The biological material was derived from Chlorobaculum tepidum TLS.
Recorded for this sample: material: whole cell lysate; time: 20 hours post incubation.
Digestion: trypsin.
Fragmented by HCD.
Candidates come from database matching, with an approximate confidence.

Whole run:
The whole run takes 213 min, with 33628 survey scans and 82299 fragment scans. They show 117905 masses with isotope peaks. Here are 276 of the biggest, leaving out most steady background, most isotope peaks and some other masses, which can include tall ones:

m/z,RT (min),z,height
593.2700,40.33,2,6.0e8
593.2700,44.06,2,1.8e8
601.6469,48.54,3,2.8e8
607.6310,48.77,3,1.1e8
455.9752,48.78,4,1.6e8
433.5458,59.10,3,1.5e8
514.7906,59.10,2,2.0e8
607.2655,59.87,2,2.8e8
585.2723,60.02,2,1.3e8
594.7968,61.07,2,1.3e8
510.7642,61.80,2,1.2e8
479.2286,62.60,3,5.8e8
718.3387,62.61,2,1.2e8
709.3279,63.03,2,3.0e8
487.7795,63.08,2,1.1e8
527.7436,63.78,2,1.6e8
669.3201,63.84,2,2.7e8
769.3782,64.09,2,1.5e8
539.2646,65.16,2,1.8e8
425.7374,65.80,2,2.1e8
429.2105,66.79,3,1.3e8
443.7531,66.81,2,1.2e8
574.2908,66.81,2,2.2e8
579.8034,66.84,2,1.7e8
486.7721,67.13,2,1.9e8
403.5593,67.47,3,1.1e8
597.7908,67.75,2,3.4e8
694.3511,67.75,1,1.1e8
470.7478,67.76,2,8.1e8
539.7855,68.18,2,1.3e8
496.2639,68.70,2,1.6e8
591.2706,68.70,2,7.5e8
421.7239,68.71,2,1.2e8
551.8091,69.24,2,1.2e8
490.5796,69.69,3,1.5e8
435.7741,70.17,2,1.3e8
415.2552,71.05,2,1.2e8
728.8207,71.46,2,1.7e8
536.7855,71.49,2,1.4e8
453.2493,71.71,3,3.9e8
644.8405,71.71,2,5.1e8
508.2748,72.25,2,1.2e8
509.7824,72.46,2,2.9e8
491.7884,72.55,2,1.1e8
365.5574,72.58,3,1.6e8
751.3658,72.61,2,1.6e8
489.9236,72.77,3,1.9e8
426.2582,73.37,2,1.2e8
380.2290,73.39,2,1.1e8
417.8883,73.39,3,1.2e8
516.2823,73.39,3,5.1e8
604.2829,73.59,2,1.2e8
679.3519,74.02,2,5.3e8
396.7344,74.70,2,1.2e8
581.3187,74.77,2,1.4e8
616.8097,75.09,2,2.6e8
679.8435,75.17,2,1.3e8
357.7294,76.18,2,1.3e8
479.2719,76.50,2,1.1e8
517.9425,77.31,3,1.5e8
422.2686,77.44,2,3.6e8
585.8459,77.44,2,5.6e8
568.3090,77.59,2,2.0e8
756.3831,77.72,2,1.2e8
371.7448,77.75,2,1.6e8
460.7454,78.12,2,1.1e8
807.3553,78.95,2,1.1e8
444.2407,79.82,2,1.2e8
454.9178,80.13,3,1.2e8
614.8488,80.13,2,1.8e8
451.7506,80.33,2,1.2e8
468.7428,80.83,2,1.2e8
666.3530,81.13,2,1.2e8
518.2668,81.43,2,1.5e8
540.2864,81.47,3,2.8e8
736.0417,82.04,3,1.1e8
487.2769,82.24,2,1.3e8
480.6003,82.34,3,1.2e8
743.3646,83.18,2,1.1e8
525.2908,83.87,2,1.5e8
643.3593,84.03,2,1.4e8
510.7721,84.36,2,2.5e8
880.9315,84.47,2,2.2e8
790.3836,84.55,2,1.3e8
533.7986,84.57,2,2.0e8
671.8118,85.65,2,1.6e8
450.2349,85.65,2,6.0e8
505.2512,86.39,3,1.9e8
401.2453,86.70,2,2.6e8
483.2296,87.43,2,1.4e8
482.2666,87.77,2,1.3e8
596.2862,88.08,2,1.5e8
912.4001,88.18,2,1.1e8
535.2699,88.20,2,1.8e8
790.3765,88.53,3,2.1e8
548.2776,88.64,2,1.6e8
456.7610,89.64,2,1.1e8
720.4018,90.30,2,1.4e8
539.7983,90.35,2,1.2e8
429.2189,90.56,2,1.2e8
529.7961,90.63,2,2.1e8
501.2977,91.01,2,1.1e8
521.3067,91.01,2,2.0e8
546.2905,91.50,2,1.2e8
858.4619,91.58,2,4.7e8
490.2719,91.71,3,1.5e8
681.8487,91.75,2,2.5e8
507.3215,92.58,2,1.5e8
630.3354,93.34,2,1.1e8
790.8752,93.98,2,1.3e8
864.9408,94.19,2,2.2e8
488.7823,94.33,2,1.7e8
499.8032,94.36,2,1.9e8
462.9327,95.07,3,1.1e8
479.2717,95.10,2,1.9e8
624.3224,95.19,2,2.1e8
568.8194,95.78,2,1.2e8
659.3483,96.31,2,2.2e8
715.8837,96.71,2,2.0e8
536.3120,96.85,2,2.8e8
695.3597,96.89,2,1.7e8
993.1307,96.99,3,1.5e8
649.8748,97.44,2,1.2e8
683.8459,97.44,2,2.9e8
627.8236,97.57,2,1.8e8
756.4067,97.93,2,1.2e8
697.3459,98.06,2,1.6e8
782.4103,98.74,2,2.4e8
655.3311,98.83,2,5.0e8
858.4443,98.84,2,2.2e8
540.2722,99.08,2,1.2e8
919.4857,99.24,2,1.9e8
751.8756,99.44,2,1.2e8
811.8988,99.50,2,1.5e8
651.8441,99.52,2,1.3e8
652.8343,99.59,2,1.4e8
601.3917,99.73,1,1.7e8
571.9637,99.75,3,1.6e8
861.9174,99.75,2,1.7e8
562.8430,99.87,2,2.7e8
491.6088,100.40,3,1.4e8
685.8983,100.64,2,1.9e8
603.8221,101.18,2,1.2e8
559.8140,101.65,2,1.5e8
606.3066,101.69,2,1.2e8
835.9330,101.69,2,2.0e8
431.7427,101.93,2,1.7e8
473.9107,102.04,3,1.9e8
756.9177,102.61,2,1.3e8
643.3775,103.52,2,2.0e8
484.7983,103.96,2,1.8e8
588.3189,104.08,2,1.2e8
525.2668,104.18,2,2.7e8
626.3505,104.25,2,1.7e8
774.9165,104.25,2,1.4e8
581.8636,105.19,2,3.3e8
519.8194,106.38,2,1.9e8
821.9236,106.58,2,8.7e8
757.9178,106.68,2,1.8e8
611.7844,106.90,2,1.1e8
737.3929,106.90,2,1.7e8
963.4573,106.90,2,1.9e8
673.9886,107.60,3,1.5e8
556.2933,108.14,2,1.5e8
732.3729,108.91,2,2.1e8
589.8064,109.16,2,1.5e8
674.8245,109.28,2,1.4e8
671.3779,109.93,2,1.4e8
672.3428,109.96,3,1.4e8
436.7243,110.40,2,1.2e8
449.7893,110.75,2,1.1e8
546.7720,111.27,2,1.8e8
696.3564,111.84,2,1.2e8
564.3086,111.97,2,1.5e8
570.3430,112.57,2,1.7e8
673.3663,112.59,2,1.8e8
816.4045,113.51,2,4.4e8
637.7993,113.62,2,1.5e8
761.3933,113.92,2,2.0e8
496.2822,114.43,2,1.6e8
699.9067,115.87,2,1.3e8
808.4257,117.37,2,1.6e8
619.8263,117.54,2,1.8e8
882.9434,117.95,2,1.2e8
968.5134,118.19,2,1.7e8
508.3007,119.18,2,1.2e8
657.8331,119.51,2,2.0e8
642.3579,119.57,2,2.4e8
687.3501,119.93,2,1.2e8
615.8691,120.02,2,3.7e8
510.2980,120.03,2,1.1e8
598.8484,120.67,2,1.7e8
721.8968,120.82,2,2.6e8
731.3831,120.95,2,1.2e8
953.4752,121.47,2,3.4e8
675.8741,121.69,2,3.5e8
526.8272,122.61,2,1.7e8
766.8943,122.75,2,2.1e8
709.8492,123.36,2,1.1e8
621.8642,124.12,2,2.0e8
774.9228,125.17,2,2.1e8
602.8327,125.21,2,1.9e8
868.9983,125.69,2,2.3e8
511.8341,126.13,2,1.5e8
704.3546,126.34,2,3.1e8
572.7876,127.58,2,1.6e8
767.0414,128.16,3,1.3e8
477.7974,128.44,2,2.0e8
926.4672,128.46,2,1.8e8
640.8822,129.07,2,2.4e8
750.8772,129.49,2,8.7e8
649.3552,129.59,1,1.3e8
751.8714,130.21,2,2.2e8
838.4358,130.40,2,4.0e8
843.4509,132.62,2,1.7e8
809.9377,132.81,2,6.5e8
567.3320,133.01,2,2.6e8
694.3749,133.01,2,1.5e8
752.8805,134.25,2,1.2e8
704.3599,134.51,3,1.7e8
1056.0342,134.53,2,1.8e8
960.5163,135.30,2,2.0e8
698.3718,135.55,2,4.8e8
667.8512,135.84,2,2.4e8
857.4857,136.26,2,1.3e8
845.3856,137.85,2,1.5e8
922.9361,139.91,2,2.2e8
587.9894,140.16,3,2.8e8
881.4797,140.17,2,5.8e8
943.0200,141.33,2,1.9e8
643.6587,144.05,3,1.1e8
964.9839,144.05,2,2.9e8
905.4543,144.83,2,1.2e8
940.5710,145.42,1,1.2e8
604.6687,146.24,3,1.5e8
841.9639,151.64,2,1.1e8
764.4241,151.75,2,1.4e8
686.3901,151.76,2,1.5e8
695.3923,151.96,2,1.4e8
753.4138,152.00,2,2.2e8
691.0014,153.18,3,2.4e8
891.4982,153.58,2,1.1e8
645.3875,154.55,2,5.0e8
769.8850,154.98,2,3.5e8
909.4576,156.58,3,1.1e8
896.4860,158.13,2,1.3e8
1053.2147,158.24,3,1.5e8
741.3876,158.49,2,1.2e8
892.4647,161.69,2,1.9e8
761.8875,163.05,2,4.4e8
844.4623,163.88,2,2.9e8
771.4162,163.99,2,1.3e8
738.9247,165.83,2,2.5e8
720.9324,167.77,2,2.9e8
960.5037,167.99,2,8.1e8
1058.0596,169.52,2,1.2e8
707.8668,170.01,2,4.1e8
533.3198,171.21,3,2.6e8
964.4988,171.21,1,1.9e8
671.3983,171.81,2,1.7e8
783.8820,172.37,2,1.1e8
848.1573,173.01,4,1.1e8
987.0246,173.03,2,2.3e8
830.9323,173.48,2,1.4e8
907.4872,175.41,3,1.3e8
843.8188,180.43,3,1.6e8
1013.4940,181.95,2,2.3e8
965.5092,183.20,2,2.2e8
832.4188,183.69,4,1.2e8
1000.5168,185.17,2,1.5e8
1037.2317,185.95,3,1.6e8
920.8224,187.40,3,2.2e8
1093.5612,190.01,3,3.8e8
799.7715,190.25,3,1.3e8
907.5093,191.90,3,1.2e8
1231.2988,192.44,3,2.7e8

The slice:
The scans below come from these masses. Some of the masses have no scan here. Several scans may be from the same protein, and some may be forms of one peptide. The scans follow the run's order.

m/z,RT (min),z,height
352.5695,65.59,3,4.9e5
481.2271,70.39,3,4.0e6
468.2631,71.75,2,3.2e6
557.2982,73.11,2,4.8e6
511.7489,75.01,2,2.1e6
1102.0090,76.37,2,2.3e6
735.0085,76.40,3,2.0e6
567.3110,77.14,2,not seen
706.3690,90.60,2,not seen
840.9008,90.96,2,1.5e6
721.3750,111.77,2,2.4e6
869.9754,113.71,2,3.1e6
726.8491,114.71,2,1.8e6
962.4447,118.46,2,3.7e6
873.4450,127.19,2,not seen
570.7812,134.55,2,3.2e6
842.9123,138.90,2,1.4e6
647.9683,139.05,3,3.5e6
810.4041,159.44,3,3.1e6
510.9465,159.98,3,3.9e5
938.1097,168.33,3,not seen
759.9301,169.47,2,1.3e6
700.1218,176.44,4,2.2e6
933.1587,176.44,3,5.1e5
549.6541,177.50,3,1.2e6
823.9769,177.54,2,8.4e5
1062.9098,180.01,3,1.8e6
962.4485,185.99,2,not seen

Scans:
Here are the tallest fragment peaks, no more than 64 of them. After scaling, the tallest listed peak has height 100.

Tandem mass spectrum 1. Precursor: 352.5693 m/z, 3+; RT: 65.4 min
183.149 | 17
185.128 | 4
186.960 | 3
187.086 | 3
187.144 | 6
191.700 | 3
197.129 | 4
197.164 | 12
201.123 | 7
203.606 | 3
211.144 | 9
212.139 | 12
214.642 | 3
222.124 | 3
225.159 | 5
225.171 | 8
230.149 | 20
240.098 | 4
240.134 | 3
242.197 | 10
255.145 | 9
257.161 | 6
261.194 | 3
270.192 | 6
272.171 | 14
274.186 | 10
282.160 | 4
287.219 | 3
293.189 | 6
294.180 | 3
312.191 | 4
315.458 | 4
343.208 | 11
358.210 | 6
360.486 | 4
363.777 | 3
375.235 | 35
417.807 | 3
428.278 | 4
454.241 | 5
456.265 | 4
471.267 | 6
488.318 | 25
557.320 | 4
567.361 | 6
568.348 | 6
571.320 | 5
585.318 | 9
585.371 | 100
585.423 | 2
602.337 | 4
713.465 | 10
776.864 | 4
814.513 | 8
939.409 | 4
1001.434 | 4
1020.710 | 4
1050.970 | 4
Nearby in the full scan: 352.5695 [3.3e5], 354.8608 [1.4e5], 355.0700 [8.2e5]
What it could be:
* KLTKPLTVR (99%)
Protein: PNPLA domain-containing protein (CT1556, Q8KC70)
Matched peaks: 183.149 internal PL-CO, 201.123 internal TV, 211.144 internal PL, 212.139 internal TK-H2O, 225.159 b2-NH3, 230.149 internal TK, 257.161 y2-NH3, 274.186 y2, 293.189 y5^2, 294.180 internal PLT-H2O, 312.191 internal PLT, 358.210 y3-NH3, 375.235 y3, 488.318 y4, 567.361 y5-H2O, 568.348 y5-NH3, 585.371 y5, 713.465 y6, 814.513 y7

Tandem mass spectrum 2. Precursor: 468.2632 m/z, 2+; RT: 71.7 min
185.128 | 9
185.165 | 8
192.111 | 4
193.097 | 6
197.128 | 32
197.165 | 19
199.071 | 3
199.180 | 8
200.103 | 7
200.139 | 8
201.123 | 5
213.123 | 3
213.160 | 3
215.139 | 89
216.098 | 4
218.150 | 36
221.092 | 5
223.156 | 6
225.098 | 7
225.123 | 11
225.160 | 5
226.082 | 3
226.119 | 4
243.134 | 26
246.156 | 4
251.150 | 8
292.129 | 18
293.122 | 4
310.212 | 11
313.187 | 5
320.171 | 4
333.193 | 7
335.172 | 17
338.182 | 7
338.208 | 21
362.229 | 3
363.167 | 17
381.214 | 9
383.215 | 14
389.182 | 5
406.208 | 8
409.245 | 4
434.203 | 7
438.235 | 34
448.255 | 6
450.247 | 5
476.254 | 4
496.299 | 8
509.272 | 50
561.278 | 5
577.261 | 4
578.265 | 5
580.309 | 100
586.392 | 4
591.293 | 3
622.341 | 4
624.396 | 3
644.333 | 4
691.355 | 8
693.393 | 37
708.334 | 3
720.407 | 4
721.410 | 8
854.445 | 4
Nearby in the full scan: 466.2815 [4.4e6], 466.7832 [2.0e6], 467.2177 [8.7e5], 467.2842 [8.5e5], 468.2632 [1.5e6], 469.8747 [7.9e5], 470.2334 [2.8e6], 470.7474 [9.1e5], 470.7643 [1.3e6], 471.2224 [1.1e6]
What it could be:
* ELIAAGYAK (99%)
Protein: PNPLA domain-containing protein (CT1556, Q8KC70)
Matched peaks: 185.128 internal IA, 193.097 internal GY-CO, 200.103 internal AAG, 200.139 y2-H2O, 201.123 y2-NH3, 215.139 a2, 218.150 y2, 221.092 internal GY, 225.123 b2-H2O, 243.134 b2, 292.129 internal AGY, 313.187 internal IAAG, 338.208 b3-H2O, 363.167 internal AAGY, 381.214 y3, 409.245 b4-H2O, 438.235 y4, 509.272 y5, 580.309 y6, 693.393 y7

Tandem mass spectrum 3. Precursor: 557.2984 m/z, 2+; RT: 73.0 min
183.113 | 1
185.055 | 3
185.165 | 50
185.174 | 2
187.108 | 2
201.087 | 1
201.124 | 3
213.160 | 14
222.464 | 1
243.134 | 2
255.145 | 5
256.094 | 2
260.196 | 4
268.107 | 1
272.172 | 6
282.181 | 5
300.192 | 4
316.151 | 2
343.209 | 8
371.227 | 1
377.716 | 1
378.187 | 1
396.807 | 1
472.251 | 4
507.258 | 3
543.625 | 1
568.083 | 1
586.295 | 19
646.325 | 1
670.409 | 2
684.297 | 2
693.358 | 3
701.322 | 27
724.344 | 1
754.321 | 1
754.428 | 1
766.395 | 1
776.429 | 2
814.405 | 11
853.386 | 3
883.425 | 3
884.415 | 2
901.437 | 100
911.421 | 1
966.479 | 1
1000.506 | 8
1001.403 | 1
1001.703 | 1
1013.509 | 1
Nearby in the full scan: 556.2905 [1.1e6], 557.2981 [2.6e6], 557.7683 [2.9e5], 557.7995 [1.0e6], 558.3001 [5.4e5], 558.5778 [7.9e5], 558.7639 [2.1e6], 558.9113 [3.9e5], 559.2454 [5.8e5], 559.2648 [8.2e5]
What it could be:
* LVSLDNEAPR (99%)
Protein: PNPLA domain-containing protein (CT1556, Q8KC70)
Matched peaks: 183.113 internal SL-H2O, 185.165 a2, 187.108 internal VS, 201.087 internal EA, 201.124 internal SL, 213.160 b2, 255.145 y2-NH3, 272.172 y2, 282.181 b3-H2O, 300.192 b3, 316.151 internal SLD, 343.209 y3, 472.251 y4, 586.295 y5, 684.297 y6-NH3, 701.322 y6, 814.405 y7, 883.425 y8-H2O, 884.415 y8-NH3, 901.437 y8, 1000.506 y9

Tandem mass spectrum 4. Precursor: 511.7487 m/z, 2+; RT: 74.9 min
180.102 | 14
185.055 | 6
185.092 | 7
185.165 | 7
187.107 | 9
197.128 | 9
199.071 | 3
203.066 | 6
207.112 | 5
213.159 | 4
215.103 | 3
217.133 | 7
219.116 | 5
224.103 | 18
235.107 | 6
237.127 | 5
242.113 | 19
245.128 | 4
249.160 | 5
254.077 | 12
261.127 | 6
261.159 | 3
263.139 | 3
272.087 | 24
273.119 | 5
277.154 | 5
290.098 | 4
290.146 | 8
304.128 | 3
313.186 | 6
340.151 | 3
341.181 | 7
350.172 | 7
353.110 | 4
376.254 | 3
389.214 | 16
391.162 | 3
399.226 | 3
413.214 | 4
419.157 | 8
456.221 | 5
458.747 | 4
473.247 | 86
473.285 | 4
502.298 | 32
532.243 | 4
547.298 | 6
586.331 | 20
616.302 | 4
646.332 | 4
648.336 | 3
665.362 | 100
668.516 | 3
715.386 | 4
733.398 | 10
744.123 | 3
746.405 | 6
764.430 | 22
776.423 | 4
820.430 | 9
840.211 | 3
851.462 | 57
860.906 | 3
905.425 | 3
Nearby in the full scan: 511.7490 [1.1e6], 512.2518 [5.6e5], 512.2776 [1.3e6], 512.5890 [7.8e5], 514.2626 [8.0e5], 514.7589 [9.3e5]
What it could be:
* DSSFLPSGGR (90%)
Protein: PNPLA domain-containing protein (CT1556, Q8KC70)
Matched peaks: 185.055 b2-H2O, 203.066 b2, 224.103 internal PSG-H2O, 237.127 y5^2, 242.113 internal PSG, 272.087 b3-H2O, 290.098 b3, 419.157 b4-H2O, 456.221 y5-NH3, 473.247 y5, 532.243 b5-H2O, 586.331 y6, 715.386 y7-H2O, 733.398 y7, 820.430 y8
Probable co-eluting peptide: ATSVYLVDR (2+), giving 290.146 y2, 389.214 y3, 502.298 y4, 665.362 y5, 764.430 y6, 851.462 y7

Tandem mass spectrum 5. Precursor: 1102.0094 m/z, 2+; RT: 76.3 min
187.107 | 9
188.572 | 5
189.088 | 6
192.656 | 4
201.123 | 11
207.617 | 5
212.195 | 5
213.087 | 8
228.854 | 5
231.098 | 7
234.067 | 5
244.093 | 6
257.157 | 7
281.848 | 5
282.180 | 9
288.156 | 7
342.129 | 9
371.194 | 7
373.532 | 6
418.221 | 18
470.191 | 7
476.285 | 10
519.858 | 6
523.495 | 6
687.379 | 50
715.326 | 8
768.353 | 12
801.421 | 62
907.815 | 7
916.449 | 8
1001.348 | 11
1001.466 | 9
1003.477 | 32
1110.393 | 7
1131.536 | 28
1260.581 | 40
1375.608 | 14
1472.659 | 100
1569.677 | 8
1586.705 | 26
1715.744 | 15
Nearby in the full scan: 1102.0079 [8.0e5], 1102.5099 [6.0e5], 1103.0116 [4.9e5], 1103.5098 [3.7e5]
What it could be:
* VSLSTENPDEQSDNPNSTLR (99%)
Protein: PNPLA domain-containing protein (CT1556, Q8KC70)
Matched peaks: 187.107 b2, 189.088 internal ST, 201.123 internal SL, 213.087 internal PD, 231.098 internal TE, 244.093 internal EN, 282.180 b3-H2O, 288.156 internal SLS, 342.129 internal PDE, 470.191 internal PDEQ, 476.285 y4, 687.379 y6, 801.421 y7, 916.449 y8, 1003.477 y9, 1131.536 y10, 1260.581 y11, 1375.608 y12, 1472.659 y13, 1569.677 y14-NH3, 1586.705 y14, 1715.744 y15

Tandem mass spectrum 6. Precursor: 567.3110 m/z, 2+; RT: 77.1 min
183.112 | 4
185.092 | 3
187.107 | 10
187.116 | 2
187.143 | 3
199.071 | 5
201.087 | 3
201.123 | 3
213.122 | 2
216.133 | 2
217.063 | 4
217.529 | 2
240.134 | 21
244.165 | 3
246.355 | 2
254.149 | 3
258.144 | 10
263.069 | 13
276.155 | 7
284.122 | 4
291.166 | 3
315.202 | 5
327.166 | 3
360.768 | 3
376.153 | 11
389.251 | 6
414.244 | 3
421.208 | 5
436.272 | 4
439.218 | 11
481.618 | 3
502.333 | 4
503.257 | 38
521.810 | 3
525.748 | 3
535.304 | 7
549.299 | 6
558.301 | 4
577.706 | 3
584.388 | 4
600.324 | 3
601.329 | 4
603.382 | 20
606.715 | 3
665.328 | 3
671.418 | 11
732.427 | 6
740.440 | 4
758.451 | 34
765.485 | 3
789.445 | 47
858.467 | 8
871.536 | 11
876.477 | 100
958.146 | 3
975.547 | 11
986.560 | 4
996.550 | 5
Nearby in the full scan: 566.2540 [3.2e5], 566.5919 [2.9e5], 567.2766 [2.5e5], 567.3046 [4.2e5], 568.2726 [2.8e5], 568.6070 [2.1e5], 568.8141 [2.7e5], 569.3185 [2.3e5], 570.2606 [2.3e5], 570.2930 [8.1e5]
What it could be:
* ASVSGETLTIR (99%)
Protein: PNPLA domain-containing protein (CT1556, Q8KC70)
Matched peaks: 187.107 internal SV, 240.134 b3-H2O, 258.144 b3, 327.166 b4-H2O, 389.251 y3, 502.333 y4, 558.301 precursor-H2O^2, 603.382 y5, 732.427 y6, 789.445 y7, 858.467 y8-H2O, 876.477 y8, 975.547 y9
Probable co-eluting peptide: M[Oxidation]DLSSLRPAK (2+), giving 263.069 b2, 315.202 y3, 376.153 b3, 584.388 y5, 671.418 y6, 758.451 y7, 871.536 y8, 986.560 y9

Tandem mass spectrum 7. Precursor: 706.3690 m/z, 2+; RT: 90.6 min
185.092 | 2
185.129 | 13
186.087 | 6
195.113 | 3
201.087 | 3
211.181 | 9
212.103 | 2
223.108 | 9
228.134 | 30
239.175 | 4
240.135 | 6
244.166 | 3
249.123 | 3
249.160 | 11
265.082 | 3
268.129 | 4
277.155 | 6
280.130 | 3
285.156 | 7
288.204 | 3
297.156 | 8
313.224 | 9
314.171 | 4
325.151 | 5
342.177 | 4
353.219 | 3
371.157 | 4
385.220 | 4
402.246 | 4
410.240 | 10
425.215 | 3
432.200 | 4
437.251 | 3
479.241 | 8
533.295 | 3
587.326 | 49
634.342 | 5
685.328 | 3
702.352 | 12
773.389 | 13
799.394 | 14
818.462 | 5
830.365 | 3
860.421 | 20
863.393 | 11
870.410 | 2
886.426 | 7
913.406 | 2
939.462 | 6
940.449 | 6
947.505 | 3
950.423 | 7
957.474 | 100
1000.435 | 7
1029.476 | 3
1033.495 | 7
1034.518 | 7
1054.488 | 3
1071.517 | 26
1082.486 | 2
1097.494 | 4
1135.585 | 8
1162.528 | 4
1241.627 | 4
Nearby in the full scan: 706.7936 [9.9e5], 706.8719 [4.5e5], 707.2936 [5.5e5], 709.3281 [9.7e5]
What it could be:
* LYTSEIATGSLEK (90%)
Protein: PNPLA domain-containing protein (CT1556, Q8KC70)
Matched peaks: 249.160 a2, 277.155 b2, 533.295 y5, 634.342 y6, 818.462 y8, 947.505 y9, 1135.585 y11
Probable co-eluting peptide: LAEFSPEM[Oxidation]SVER (2+), giving 185.129 b2, 314.171 b3, 863.393 y7, 950.423 y8, 1097.494 y9

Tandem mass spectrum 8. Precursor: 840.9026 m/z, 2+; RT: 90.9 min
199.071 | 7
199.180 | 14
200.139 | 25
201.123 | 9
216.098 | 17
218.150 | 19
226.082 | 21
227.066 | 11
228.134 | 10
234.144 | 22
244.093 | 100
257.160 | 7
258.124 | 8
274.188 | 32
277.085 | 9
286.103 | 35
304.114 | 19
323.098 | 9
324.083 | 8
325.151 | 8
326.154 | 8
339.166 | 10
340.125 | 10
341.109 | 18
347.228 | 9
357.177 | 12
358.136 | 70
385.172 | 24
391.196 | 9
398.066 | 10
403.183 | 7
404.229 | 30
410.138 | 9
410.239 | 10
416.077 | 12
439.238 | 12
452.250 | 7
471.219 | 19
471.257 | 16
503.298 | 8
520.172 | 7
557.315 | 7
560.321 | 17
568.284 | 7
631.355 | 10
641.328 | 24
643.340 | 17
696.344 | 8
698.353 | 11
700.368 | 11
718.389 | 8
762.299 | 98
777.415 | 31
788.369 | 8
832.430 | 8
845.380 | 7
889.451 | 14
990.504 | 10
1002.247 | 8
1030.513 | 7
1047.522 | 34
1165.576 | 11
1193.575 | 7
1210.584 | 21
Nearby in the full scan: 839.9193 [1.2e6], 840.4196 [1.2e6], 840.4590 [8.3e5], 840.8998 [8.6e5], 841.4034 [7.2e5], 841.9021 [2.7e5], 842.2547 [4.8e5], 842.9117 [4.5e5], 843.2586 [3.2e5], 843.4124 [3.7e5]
What it could be:
* NENLYGTGNSAGVWAK (99%)
Protein: PNPLA domain-containing protein (CT1556, Q8KC70)
Matched peaks: 200.139 y2-H2O, 201.123 y2-NH3, 216.098 a2, 218.150 y2, 226.082 b2-H2O, 227.066 b2-NH3, 228.134 internal NL, 244.093 b2, 258.124 internal WA, 339.166 internal ENL-H2O, 340.125 b3-H2O, 341.109 b3-NH3, 357.177 internal ENL, 358.136 b3, 391.196 internal NLY, 404.229 y3, 471.219 b4, 503.298 y4, 560.321 y5, 631.355 y6, 718.389 y7, 832.430 y8, 889.451 y9, 990.504 y10, 1047.522 y11, 1210.584 y12

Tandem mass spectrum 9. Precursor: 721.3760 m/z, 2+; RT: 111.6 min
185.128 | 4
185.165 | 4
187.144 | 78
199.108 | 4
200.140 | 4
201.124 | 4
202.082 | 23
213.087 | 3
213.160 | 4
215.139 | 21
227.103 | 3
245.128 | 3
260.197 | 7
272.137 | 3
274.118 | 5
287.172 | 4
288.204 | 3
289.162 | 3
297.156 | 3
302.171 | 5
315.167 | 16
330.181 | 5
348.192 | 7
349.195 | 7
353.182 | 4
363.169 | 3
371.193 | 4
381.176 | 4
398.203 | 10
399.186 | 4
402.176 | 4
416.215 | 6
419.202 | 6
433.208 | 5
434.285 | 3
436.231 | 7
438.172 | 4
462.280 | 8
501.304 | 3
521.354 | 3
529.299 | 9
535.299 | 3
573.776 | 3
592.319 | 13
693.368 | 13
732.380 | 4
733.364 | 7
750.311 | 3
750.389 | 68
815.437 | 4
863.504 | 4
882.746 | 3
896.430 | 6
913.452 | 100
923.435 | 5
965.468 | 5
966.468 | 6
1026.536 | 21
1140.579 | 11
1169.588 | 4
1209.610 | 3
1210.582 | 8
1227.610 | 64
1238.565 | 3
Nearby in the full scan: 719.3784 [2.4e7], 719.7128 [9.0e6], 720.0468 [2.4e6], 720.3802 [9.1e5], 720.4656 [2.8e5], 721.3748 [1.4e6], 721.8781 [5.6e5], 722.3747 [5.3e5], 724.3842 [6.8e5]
What it could be:
* TISNLYGTGVFNR (99%)
Protein: PNPLA domain-containing protein (CT1556, Q8KC70)
Matched peaks: 187.144 a2, 201.124 internal IS, 202.082 internal SN, 215.139 b2, 272.137 y2-NH3, 289.162 y2, 297.156 internal ISN-H2O, 302.171 b3, 315.167 internal ISN, 398.203 b4-H2O, 399.186 b4-NH3, 416.215 b4, 419.202 y3-NH3, 436.231 y3, 501.304 a5, 529.299 b5, 535.299 y4, 592.319 y5, 693.368 y6, 732.380 y7-H2O, 733.364 y7-NH3, 750.389 y7, 896.430 y8-NH3, 913.452 y8, 1026.536 y9, 1140.579 y10, 1209.610 y11-H2O, 1210.582 y11-NH3, 1227.610 y11

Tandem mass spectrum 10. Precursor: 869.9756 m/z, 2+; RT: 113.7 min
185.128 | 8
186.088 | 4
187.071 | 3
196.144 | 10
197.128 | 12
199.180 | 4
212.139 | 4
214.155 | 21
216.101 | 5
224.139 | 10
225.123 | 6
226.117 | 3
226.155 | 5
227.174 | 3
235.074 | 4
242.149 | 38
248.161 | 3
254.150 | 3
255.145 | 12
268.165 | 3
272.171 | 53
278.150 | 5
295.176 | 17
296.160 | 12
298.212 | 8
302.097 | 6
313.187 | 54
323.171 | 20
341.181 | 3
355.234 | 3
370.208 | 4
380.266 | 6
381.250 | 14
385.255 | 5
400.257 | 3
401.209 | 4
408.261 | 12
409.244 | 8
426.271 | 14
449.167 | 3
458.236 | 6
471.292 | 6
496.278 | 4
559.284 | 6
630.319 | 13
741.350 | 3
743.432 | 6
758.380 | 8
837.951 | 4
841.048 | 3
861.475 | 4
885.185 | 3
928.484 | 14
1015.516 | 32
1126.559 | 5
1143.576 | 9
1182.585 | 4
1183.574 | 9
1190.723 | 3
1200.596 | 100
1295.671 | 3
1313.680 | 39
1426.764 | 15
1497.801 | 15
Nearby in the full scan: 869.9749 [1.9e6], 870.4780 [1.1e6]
What it could be:
* QLALIGQSGLQATGEPR (99%)
Protein: PNPLA domain-containing protein (CT1556, Q8KC70)
Matched peaks: 185.128 internal LA, 186.088 internal GQ, 187.071 internal GE, 199.180 internal LI-CO, 214.155 a2, 224.139 b2-H2O, 225.123 b2-NH3, 227.174 internal LI, 242.149 b2, 255.145 y2-NH3, 272.171 y2, 295.176 b3-H2O, 296.160 b3-NH3, 298.212 internal LAL, 313.187 b3, 355.234 internal ALIG, 370.208 internal GLQA, 408.261 b4-H2O, 409.244 b4-NH3, 426.271 b4, 458.236 y4, 559.284 y5, 630.319 y6, 741.350 y7-NH3, 758.380 y7, 928.484 y9, 1015.516 y10, 1126.559 y11-NH3, 1143.576 y11, 1182.585 y12-H2O, 1183.574 y12-NH3, 1200.596 y12, 1295.671 y13-H2O, 1313.680 y13, 1426.764 y14, 1497.801 y15

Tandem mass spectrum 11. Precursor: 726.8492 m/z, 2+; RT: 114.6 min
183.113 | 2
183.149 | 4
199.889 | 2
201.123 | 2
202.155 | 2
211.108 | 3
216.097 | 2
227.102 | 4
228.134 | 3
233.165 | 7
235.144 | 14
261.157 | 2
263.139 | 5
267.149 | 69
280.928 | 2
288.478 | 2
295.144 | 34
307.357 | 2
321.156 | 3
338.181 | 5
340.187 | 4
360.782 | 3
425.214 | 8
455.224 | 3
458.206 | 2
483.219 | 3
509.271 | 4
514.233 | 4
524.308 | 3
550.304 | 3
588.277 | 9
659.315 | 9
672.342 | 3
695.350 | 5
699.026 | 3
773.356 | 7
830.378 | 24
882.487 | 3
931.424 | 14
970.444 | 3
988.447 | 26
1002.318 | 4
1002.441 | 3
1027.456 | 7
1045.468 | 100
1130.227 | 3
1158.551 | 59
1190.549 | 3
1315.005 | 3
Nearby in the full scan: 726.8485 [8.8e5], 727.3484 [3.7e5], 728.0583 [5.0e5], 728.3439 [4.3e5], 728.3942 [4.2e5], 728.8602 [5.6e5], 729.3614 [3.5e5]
What it could be:
* FFLGGTGNAYSYR (99%)
Protein: PNPLA domain-containing protein (CT1556, Q8KC70)
Matched peaks: 216.097 internal GGT, 228.134 internal LGG, 233.165 internal FL-CO, 261.157 internal FL, 267.149 a2, 295.144 b2, 321.156 y2-NH3, 338.181 y2, 425.214 y3, 514.233 y10-H2O^2, 588.277 y4, 659.315 y5, 773.356 y6, 830.378 y7, 931.424 y8, 970.444 y9-H2O, 988.447 y9, 1027.456 y10-H2O, 1045.468 y10, 1158.551 y11

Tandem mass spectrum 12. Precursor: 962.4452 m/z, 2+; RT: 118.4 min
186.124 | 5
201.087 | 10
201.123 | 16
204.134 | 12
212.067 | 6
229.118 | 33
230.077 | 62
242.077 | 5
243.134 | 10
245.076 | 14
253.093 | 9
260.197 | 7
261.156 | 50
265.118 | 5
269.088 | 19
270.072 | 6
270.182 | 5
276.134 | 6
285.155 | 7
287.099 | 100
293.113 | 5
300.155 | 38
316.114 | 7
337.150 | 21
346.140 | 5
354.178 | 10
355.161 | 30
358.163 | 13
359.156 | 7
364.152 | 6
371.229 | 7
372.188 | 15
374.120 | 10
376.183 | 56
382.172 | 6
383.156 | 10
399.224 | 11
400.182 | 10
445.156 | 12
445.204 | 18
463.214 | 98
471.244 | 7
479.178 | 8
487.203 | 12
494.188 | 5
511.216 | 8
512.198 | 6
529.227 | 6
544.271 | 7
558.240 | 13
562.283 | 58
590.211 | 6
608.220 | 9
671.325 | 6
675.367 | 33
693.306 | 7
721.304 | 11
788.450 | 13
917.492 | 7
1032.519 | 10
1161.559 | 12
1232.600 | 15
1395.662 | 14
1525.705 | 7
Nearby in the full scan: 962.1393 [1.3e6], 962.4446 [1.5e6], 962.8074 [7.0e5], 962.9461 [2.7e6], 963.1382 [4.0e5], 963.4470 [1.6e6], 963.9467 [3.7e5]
What it could be:
* IDFTDTVFYFSLGHDF (40%)
* DNGLEYAEDEIIVSNGGK at M+1 (25%)
Protein: PNPLA domain-containing protein (CT1556, Q8KC70), if the peptide is right
Matched peaks for the first candidate: 201.123 a2, 229.118 b2, 376.183 b3, 693.306 b6

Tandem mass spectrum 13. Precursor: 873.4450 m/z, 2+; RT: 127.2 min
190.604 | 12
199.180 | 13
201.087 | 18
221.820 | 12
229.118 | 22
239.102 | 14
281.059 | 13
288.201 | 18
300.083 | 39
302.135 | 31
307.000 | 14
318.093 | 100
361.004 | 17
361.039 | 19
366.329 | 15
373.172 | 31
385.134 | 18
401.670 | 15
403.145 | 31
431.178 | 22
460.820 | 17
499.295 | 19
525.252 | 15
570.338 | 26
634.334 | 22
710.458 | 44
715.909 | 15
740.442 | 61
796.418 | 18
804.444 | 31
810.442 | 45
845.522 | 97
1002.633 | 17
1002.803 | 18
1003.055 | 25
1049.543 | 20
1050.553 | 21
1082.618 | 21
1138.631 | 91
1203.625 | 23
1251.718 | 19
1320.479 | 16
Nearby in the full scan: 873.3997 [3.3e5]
What it could be:
* DSDLIGNNIAVAGAM[Oxidation]LR (90%)
Protein: PNPLA domain-containing protein (CT1556, Q8KC70)
Matched peaks: 288.201 y2, 300.083 b3-H2O, 318.093 b3, 431.178 b4, 499.295 y5-CH4SO, 570.338 y6-CH4SO, 634.334 y6, 740.442 y8-CH4SO, 804.444 y8, 1138.631 y12-CH4SO, 1251.718 y13-CH4SO

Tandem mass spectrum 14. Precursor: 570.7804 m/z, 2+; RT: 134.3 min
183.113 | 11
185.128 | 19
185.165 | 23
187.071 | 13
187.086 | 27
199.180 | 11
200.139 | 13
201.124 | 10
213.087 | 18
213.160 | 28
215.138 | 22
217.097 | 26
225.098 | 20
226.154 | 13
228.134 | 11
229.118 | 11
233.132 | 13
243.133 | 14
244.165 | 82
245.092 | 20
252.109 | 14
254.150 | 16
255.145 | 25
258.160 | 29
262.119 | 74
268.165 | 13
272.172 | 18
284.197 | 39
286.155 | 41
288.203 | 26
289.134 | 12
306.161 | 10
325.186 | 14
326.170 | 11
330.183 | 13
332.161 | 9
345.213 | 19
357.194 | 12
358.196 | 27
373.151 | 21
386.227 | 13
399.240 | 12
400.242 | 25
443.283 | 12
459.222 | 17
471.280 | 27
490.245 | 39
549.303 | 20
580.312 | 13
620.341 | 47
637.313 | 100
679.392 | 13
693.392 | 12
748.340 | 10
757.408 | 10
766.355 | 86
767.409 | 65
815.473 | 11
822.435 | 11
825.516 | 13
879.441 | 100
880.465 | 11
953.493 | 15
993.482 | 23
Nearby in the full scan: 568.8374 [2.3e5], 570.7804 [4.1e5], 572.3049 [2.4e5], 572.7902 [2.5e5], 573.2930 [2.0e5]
What it could be:
* FNLEFSMPR (99%)
Protein: PNPLA domain-containing protein (CT1556, Q8KC70)
Matched peaks: 245.092 b2-NH3, 255.145 y2-NH3, 262.119 b2, 272.172 y2, 357.194 b3-H2O, 490.245 y4, 637.313 y5, 748.340 y6-H2O, 766.355 y6, 879.441 y7, 993.482 y8
Probable co-eluting peptide: DAWFAGFTPK (2+), giving 187.071 b2, 244.165 y2, 345.213 y3, 373.151 b3, 549.303 y5, 620.341 y6, 767.409 y7, 953.493 y8

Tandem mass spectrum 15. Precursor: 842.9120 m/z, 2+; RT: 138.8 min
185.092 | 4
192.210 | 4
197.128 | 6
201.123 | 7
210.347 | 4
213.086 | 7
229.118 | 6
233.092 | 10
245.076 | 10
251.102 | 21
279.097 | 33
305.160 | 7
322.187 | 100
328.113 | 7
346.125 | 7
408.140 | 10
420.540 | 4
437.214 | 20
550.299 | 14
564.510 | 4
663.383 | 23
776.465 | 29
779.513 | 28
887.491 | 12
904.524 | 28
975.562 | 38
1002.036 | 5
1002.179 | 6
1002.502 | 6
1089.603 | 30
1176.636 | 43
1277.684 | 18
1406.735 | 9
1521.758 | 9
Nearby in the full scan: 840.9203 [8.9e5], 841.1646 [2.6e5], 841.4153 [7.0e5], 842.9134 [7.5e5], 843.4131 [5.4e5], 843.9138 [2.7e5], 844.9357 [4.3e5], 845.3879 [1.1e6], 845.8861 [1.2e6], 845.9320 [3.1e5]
What it could be:
* YDETSNAQLLLDFR (99%)
Protein: PNPLA domain-containing protein (CT1556, Q8KC70)
Matched peaks: 201.123 internal LD-CO, 229.118 internal LD, 245.076 internal DE, 251.102 a2, 279.097 b2, 305.160 y2-NH3, 322.187 y2, 328.113 internal DET-H2O, 346.125 internal DET, 408.140 b3, 437.214 y3, 550.299 y4, 663.383 y5, 776.465 y6, 887.491 y7-NH3, 904.524 y7, 975.562 y8, 1089.603 y9, 1176.636 y10, 1277.684 y11, 1406.735 y12, 1521.758 y13

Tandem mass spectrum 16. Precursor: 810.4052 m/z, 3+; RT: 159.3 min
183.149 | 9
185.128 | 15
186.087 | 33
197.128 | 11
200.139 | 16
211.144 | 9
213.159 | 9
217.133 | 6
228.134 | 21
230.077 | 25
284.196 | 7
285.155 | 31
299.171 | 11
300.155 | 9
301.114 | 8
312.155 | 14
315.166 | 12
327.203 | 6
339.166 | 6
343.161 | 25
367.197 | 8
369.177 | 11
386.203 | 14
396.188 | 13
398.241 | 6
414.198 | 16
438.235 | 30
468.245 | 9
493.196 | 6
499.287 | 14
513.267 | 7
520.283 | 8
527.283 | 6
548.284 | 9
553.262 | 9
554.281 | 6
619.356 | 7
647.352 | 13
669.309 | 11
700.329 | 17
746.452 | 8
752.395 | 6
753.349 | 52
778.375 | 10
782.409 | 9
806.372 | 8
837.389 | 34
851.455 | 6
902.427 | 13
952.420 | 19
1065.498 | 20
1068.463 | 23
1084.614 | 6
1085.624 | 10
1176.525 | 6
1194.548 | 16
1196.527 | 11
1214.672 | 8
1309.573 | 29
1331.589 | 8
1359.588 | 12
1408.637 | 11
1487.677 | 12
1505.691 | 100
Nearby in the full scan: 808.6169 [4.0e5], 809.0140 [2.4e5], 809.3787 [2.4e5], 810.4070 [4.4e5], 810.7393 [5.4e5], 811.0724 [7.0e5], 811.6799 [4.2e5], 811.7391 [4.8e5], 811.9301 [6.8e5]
What it could be:
* LADGGLVANLPVDELDHFDAGYK (99%)
Protein: PNPLA domain-containing protein (CT1556, Q8KC70)
Matched peaks: 183.149 internal LP-CO, 185.128 b2, 186.087 internal AN, 197.128 internal PV, 200.139 internal NL-CO, 211.144 internal LP, 213.159 internal LV, 228.134 internal NL, 230.077 internal DGG, 284.196 internal LVA, 285.155 internal VAN, 299.171 internal ANL, 300.155 b3, 301.114 internal ADGG, 312.155 internal PVD, 327.203 internal GGLV, 339.166 b4-H2O, 343.161 internal DGGL, 367.197 y3, 386.203 a5, 396.188 b5-H2O, 398.241 internal LVAN, 414.198 b5, 438.235 y4, 499.287 a6, 527.283 b6, 553.262 y5, 554.281 internal PVDEL, 669.309 internal PVDELD, 700.329 y6, 753.349 y13^2, 837.389 y7, 902.427 y16^2, 952.420 y8, 1065.498 y9, 1176.525 y10-H2O, 1194.548 y10, 1309.573 y11, 1408.637 y12, 1487.677 y13-H2O, 1505.691 y13

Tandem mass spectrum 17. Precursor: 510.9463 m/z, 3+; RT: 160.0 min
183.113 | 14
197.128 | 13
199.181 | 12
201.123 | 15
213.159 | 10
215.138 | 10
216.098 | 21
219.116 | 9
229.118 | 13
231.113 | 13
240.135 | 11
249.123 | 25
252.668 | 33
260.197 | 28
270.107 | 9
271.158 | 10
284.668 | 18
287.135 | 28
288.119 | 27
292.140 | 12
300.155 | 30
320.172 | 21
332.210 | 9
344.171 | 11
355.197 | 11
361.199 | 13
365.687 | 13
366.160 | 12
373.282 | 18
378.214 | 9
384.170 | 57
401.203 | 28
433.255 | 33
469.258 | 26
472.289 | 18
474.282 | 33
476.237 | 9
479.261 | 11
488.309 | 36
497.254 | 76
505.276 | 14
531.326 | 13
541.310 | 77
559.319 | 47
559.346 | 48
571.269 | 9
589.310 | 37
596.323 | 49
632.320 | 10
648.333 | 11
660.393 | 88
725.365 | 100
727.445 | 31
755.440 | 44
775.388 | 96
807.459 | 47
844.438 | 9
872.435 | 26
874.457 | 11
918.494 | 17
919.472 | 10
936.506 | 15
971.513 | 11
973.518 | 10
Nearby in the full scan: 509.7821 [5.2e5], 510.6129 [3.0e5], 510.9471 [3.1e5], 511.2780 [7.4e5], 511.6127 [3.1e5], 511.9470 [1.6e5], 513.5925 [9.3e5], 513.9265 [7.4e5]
What it could be: unassigned
Part of the spectrum fits: M[Oxidation]VHIVEFTADLIK (3+), giving 260.197 y2, 373.282 y3, 384.170 b3, 488.309 y4, 497.254 b4, 559.346 y5, 596.323 b5, 660.393 y6, 725.365 b6, 807.459 y7, 872.435 b7, 936.506 y8

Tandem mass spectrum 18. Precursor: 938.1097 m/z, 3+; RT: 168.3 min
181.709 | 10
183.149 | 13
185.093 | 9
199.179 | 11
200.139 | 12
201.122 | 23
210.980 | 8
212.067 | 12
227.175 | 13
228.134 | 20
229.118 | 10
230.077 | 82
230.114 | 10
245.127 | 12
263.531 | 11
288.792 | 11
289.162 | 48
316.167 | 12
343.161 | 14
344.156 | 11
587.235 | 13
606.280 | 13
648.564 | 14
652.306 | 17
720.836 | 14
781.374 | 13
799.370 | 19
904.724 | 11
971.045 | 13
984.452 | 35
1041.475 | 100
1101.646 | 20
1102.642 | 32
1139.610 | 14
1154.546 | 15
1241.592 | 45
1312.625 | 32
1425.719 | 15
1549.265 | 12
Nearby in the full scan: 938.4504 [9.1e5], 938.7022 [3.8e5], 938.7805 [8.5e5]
What it could be:
* DNIDEPFATGNVNLASIGGQFTFDNR (90%)
Protein: PNPLA domain-containing protein (CT1556, Q8KC70)
Matched peaks: 200.139 internal NI-CO, 201.122 internal SI, 212.067 b2-H2O, 228.134 internal NI, 229.118 internal ID, 230.077 b2, 230.114 internal ATG, 245.127 internal PF, 289.162 y2, 316.167 internal PFA, 343.161 b3, 344.156 internal ATGN, 587.235 b5, 652.306 y5, 799.370 y6, 984.452 y8, 1041.475 y9, 1241.592 y11, 1312.625 y12, 1425.719 y13

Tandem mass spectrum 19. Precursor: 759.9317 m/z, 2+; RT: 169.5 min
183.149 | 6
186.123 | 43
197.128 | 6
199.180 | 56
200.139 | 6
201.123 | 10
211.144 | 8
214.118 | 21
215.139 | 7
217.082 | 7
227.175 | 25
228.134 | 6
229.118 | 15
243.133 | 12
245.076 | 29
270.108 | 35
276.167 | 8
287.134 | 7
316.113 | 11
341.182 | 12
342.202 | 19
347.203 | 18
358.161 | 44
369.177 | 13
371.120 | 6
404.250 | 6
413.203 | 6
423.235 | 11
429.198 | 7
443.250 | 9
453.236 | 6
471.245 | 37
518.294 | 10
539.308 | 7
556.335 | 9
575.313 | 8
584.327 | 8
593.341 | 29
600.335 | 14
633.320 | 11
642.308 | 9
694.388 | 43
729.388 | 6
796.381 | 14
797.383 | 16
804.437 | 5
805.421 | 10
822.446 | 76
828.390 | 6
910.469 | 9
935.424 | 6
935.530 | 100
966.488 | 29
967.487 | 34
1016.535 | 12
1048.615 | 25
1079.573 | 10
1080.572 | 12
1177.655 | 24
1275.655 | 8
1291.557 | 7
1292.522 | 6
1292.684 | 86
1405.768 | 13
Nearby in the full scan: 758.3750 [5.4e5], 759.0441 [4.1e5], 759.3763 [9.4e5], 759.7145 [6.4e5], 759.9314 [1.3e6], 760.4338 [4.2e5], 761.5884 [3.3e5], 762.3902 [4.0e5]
What it could be:
* ILDELLQTGLFTR (99%)
Protein: PNPLA domain-containing protein (CT1556, Q8KC70)
Matched peaks: 199.180 a2, 201.123 internal LD-CO, 215.139 internal EL-CO, 217.082 internal DE-CO, 227.175 b2, 229.118 internal LD, 243.133 internal EL, 245.076 internal DE, 276.167 y2, 287.134 internal QTG, 342.202 b3, 358.161 internal LDE, 423.235 y3, 443.250 a4, 453.236 b4-H2O, 471.245 b4, 556.335 a5, 584.327 b5, 593.341 y5, 694.388 y6, 804.437 y7-H2O, 805.421 y7-NH3, 822.446 y7, 935.530 y8, 1048.615 y9, 1177.655 y10, 1275.655 y11-NH3, 1292.684 y11, 1405.768 y12

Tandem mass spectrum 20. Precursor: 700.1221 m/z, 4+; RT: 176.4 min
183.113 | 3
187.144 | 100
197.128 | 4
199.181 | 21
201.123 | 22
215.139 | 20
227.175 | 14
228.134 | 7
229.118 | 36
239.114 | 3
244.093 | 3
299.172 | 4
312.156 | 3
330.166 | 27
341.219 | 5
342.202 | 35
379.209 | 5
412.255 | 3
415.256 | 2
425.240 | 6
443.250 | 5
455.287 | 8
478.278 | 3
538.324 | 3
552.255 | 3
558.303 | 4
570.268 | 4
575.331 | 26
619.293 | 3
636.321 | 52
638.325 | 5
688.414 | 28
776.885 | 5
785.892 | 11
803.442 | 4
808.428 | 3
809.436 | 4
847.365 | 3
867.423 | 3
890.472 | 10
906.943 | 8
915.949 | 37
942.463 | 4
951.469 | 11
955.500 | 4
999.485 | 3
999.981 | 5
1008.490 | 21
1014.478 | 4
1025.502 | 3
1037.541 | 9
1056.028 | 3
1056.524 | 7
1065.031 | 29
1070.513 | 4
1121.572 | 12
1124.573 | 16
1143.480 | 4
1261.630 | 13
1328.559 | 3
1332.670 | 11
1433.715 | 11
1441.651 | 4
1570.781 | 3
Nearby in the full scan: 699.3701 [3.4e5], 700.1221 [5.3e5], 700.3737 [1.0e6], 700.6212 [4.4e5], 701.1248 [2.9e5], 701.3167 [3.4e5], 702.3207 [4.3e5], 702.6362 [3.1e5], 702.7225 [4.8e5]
What it could be:
* TIDLLILNAPYHTAHSFSDLPVGFR (99%)
Protein: PNPLA domain-containing protein (CT1556, Q8KC70)
Matched peaks: 187.144 a2, 197.128 b2-H2O, 199.181 internal LL-CO, 201.123 internal ID-CO, 215.139 b2, 227.175 internal LL, 228.134 internal LN, 229.118 internal ID, 239.114 internal HT, 299.172 internal LNA, 312.156 b3-H2O, 330.166 b3, 341.219 internal ILN, 342.202 internal IDL, 379.209 y3, 412.255 internal ILNA, 415.256 a4, 425.240 b4-H2O, 443.250 b4, 455.287 internal IDLL, 478.278 y4, 538.324 b5-H2O, 558.303 y5-NH3, 570.268 internal PYHTA, 575.331 y5, 688.414 y6, 776.885 y14-H2O^2, 785.892 y14^2, 803.442 y7, 867.423 y15^2, 890.472 y8, 906.943 y16-H2O^2, 915.949 y16^2, 942.463 y17-H2O^2, 951.469 y17^2, 999.485 y18-H2O^2, 999.981 y18-NH3^2, 1008.490 y18^2, 1037.541 y9, 1056.028 y19-H2O^2, 1056.524 y19-NH3^2, 1065.031 y19^2, 1121.572 y20^2, 1124.573 y10, 1261.630 y11, 1332.670 y12, 1433.715 y13, 1570.781 y14

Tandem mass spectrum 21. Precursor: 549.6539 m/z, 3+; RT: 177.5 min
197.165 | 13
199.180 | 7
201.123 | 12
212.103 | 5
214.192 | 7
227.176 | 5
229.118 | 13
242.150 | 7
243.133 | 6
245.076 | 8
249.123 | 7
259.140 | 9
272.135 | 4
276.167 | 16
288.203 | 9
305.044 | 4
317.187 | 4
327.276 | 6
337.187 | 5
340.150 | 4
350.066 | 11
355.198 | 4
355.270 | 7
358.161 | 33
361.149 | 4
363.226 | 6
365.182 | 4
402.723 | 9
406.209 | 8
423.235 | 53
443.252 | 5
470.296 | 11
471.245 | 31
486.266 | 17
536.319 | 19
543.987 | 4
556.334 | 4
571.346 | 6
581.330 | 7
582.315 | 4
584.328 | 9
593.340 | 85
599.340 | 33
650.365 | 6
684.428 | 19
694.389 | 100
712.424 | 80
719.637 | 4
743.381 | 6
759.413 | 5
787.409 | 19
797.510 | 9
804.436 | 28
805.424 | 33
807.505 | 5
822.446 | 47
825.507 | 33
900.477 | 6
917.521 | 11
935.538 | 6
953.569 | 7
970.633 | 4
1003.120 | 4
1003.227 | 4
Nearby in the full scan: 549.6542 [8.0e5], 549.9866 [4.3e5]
Compared with scan 19, this peptide measures about 128.09 Da heavier. Shared peaks include that scan's y2, y3, y5, y6, y7 and y8. Shifted by that mass: scan 19's b2 to 355.270 (b3 here), b3 to 470.296 (b4 here), b4 to 599.340 (b5 here), b5 to 712.424 (b6 here).
What it could be:
* KILDELLQTGLFTR (99%)
Protein: PNPLA domain-containing protein (CT1556, Q8KC70)
Matched peaks: 199.180 internal IL-CO, 201.123 internal LD-CO, 214.192 a2, 227.176 internal IL, 229.118 internal LD, 242.150 internal LQ, 243.133 internal EL, 245.076 internal DE, 249.123 internal FT, 259.140 y2-NH3, 276.167 y2, 327.276 a3, 340.150 internal LDE-H2O, 355.270 b3, 358.161 internal LDE, 402.723 y7-H2O^2, 406.209 y3-NH3, 423.235 y3, 470.296 b4, 471.245 internal ILDE, 536.319 y4, 571.346 a5, 581.330 b5-H2O, 582.315 b5-NH3, 593.340 y5, 599.340 b5, 684.428 a6, 694.389 y6, 712.424 b6, 797.510 a7, 804.436 y7-H2O, 805.424 y7-NH3, 807.505 b7-H2O, 822.446 y7, 825.507 b7, 917.521 y8-H2O, 935.538 y8, 953.569 b8

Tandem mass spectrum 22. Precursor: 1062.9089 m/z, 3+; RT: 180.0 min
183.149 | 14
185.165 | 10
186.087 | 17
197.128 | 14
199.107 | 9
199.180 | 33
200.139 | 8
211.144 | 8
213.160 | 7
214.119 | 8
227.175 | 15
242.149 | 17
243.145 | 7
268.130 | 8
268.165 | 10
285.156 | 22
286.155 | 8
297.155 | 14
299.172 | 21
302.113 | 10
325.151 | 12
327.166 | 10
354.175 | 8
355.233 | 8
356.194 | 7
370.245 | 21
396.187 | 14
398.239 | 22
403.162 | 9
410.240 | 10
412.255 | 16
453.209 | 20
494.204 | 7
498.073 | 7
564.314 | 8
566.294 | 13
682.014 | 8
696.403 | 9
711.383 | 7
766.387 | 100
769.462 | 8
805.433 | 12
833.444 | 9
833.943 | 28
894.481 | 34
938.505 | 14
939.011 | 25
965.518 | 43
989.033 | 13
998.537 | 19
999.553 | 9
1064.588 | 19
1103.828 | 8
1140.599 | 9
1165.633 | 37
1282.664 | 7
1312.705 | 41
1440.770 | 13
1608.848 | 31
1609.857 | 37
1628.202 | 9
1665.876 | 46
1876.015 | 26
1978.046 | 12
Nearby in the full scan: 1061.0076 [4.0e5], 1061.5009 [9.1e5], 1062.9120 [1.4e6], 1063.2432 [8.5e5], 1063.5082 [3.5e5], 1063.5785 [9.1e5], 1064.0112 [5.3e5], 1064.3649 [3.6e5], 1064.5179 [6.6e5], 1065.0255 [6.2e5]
What it could be:
* LIQGVGAGLVWDTPIGPAQFTVAKPFAFER at M+1 (99%)
Protein: PNPLA domain-containing protein (CT1556, Q8KC70)
Matched peaks: 183.149 internal PI-CO, 185.165 internal LV-CO, 186.087 internal QG, 199.107 internal TP, 199.180 a2, 200.139 internal AK, 211.144 internal PI, 213.160 internal LV, 214.119 internal GVG, 227.175 b2, 242.149 internal IQ, 268.165 internal PIG, 285.156 internal QGV, 286.155 internal VW, 297.155 internal PAQ, 299.172 internal IQG, 302.113 internal WD, 354.175 internal GPAQ, 355.233 b3, 398.239 internal IQGV, 403.162 internal WDT, 412.255 b4, 564.314 internal PIGPAQ, 696.403 b8, 766.387 y6, 833.444 y15^2, 833.943 y15^2 M+1, 894.481 y7, 938.505 y17^2, 939.011 y17^2 M+1, 965.518 y8, 989.033 y18^2, 1064.588 y9, 1165.633 y10, 1312.705 y11, 1440.770 y12, 1608.848 y14, 1609.857 y14 M+1, 1665.876 y15, 1876.015 y17

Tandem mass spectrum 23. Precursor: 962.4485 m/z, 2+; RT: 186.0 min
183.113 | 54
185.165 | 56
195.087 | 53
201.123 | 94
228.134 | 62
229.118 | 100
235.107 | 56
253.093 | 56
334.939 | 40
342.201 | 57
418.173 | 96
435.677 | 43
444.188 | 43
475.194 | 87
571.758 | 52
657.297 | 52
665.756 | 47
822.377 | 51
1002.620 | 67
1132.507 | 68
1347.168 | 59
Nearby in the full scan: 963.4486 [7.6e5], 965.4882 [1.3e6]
What it could be:
* IDFTDTVFYFSLGHDF (90%)
Protein: PNPLA domain-containing protein (CT1556, Q8KC70)
Matched peaks: 195.087 internal GH, 201.123 a2, 229.118 b2, 235.107 internal FS, 253.093 internal HD, 418.173 y3, 475.194 y4, 657.297 y6-H2O, 822.377 y7, 1132.507 y9

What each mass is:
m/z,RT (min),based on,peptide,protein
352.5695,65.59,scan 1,KLTKPLTVR,PNPLA domain-containing protein (Q8KC70)
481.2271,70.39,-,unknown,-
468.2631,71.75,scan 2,ELIAAGYAK,PNPLA domain-containing protein (Q8KC70)
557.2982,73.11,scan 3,LVSLDNEAPR,PNPLA domain-containing protein (Q8KC70)
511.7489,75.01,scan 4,DSSFLPSGGR,PNPLA domain-containing protein (Q8KC70)
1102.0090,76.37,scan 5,VSLSTENPDEQSDNPNSTLR,PNPLA domain-containing protein (Q8KC70)
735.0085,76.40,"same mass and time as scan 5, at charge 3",VSLSTENPDEQSDNPNSTLR,PNPLA domain-containing protein (Q8KC70)
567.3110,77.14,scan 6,ASVSGETLTIR,PNPLA domain-containing protein (Q8KC70)
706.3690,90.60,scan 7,LYTSEIATGSLEK,PNPLA domain-containing protein (Q8KC70)
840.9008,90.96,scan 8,NENLYGTGNSAGVWAK,PNPLA domain-containing protein (Q8KC70)
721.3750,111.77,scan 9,TISNLYGTGVFNR,PNPLA domain-containing protein (Q8KC70)
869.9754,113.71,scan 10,QLALIGQSGLQATGEPR,PNPLA domain-containing protein (Q8KC70)
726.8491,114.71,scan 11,FFLGGTGNAYSYR,PNPLA domain-containing protein (Q8KC70)
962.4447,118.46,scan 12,IDFTDTVFYFSLGHDF (only a guess),"PNPLA domain-containing protein (Q8KC70), if the peptide is right"
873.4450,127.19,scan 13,DSDLIGNNIAVAGAM[Oxidation]LR,PNPLA domain-containing protein (Q8KC70)
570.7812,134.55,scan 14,FNLEFSMPR,PNPLA domain-containing protein (Q8KC70)
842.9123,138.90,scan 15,YDETSNAQLLLDFR,PNPLA domain-containing protein (Q8KC70)
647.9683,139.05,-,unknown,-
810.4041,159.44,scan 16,LADGGLVANLPVDELDHFDAGYK,PNPLA domain-containing protein (Q8KC70)
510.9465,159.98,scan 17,unknown,-
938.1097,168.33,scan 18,DNIDEPFATGNVNLASIGGQFTFDNR,PNPLA domain-containing protein (Q8KC70)
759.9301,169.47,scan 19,ILDELLQTGLFTR,PNPLA domain-containing protein (Q8KC70)
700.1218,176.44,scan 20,TIDLLILNAPYHTAHSFSDLPVGFR,PNPLA domain-containing protein (Q8KC70)
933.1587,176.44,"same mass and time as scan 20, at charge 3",TIDLLILNAPYHTAHSFSDLPVGFR,PNPLA domain-containing protein (Q8KC70)
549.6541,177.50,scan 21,KILDELLQTGLFTR,PNPLA domain-containing protein (Q8KC70)
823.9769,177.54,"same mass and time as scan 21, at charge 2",KILDELLQTGLFTR,PNPLA domain-containing protein (Q8KC70)
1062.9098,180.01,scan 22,LIQGVGAGLVWDTPIGPAQFTVAKPFAFER at M+1,PNPLA domain-containing protein (Q8KC70)
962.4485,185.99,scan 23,IDFTDTVFYFSLGHDF,PNPLA domain-containing protein (Q8KC70)

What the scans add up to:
- Scans 1, 2, 3, 4, 5, 6, 7, 8, 9, 10, 11, 13, 14, 15, 16, 18, 19, 20, 21, 22 and 23: 21 peptides of PNPLA domain-containing protein (CT1556, Q8KC70). These scans cover residues 73-82, 122-146, 189-211, 274-282, 339-352, 403-415, 433-443, 459-467, 486-518, 535-564, 572-580, 603-619, 657-692, 749-761, 767-783, 817-846 and 855-870 of its 870 residues. Scan 12 may belong here too.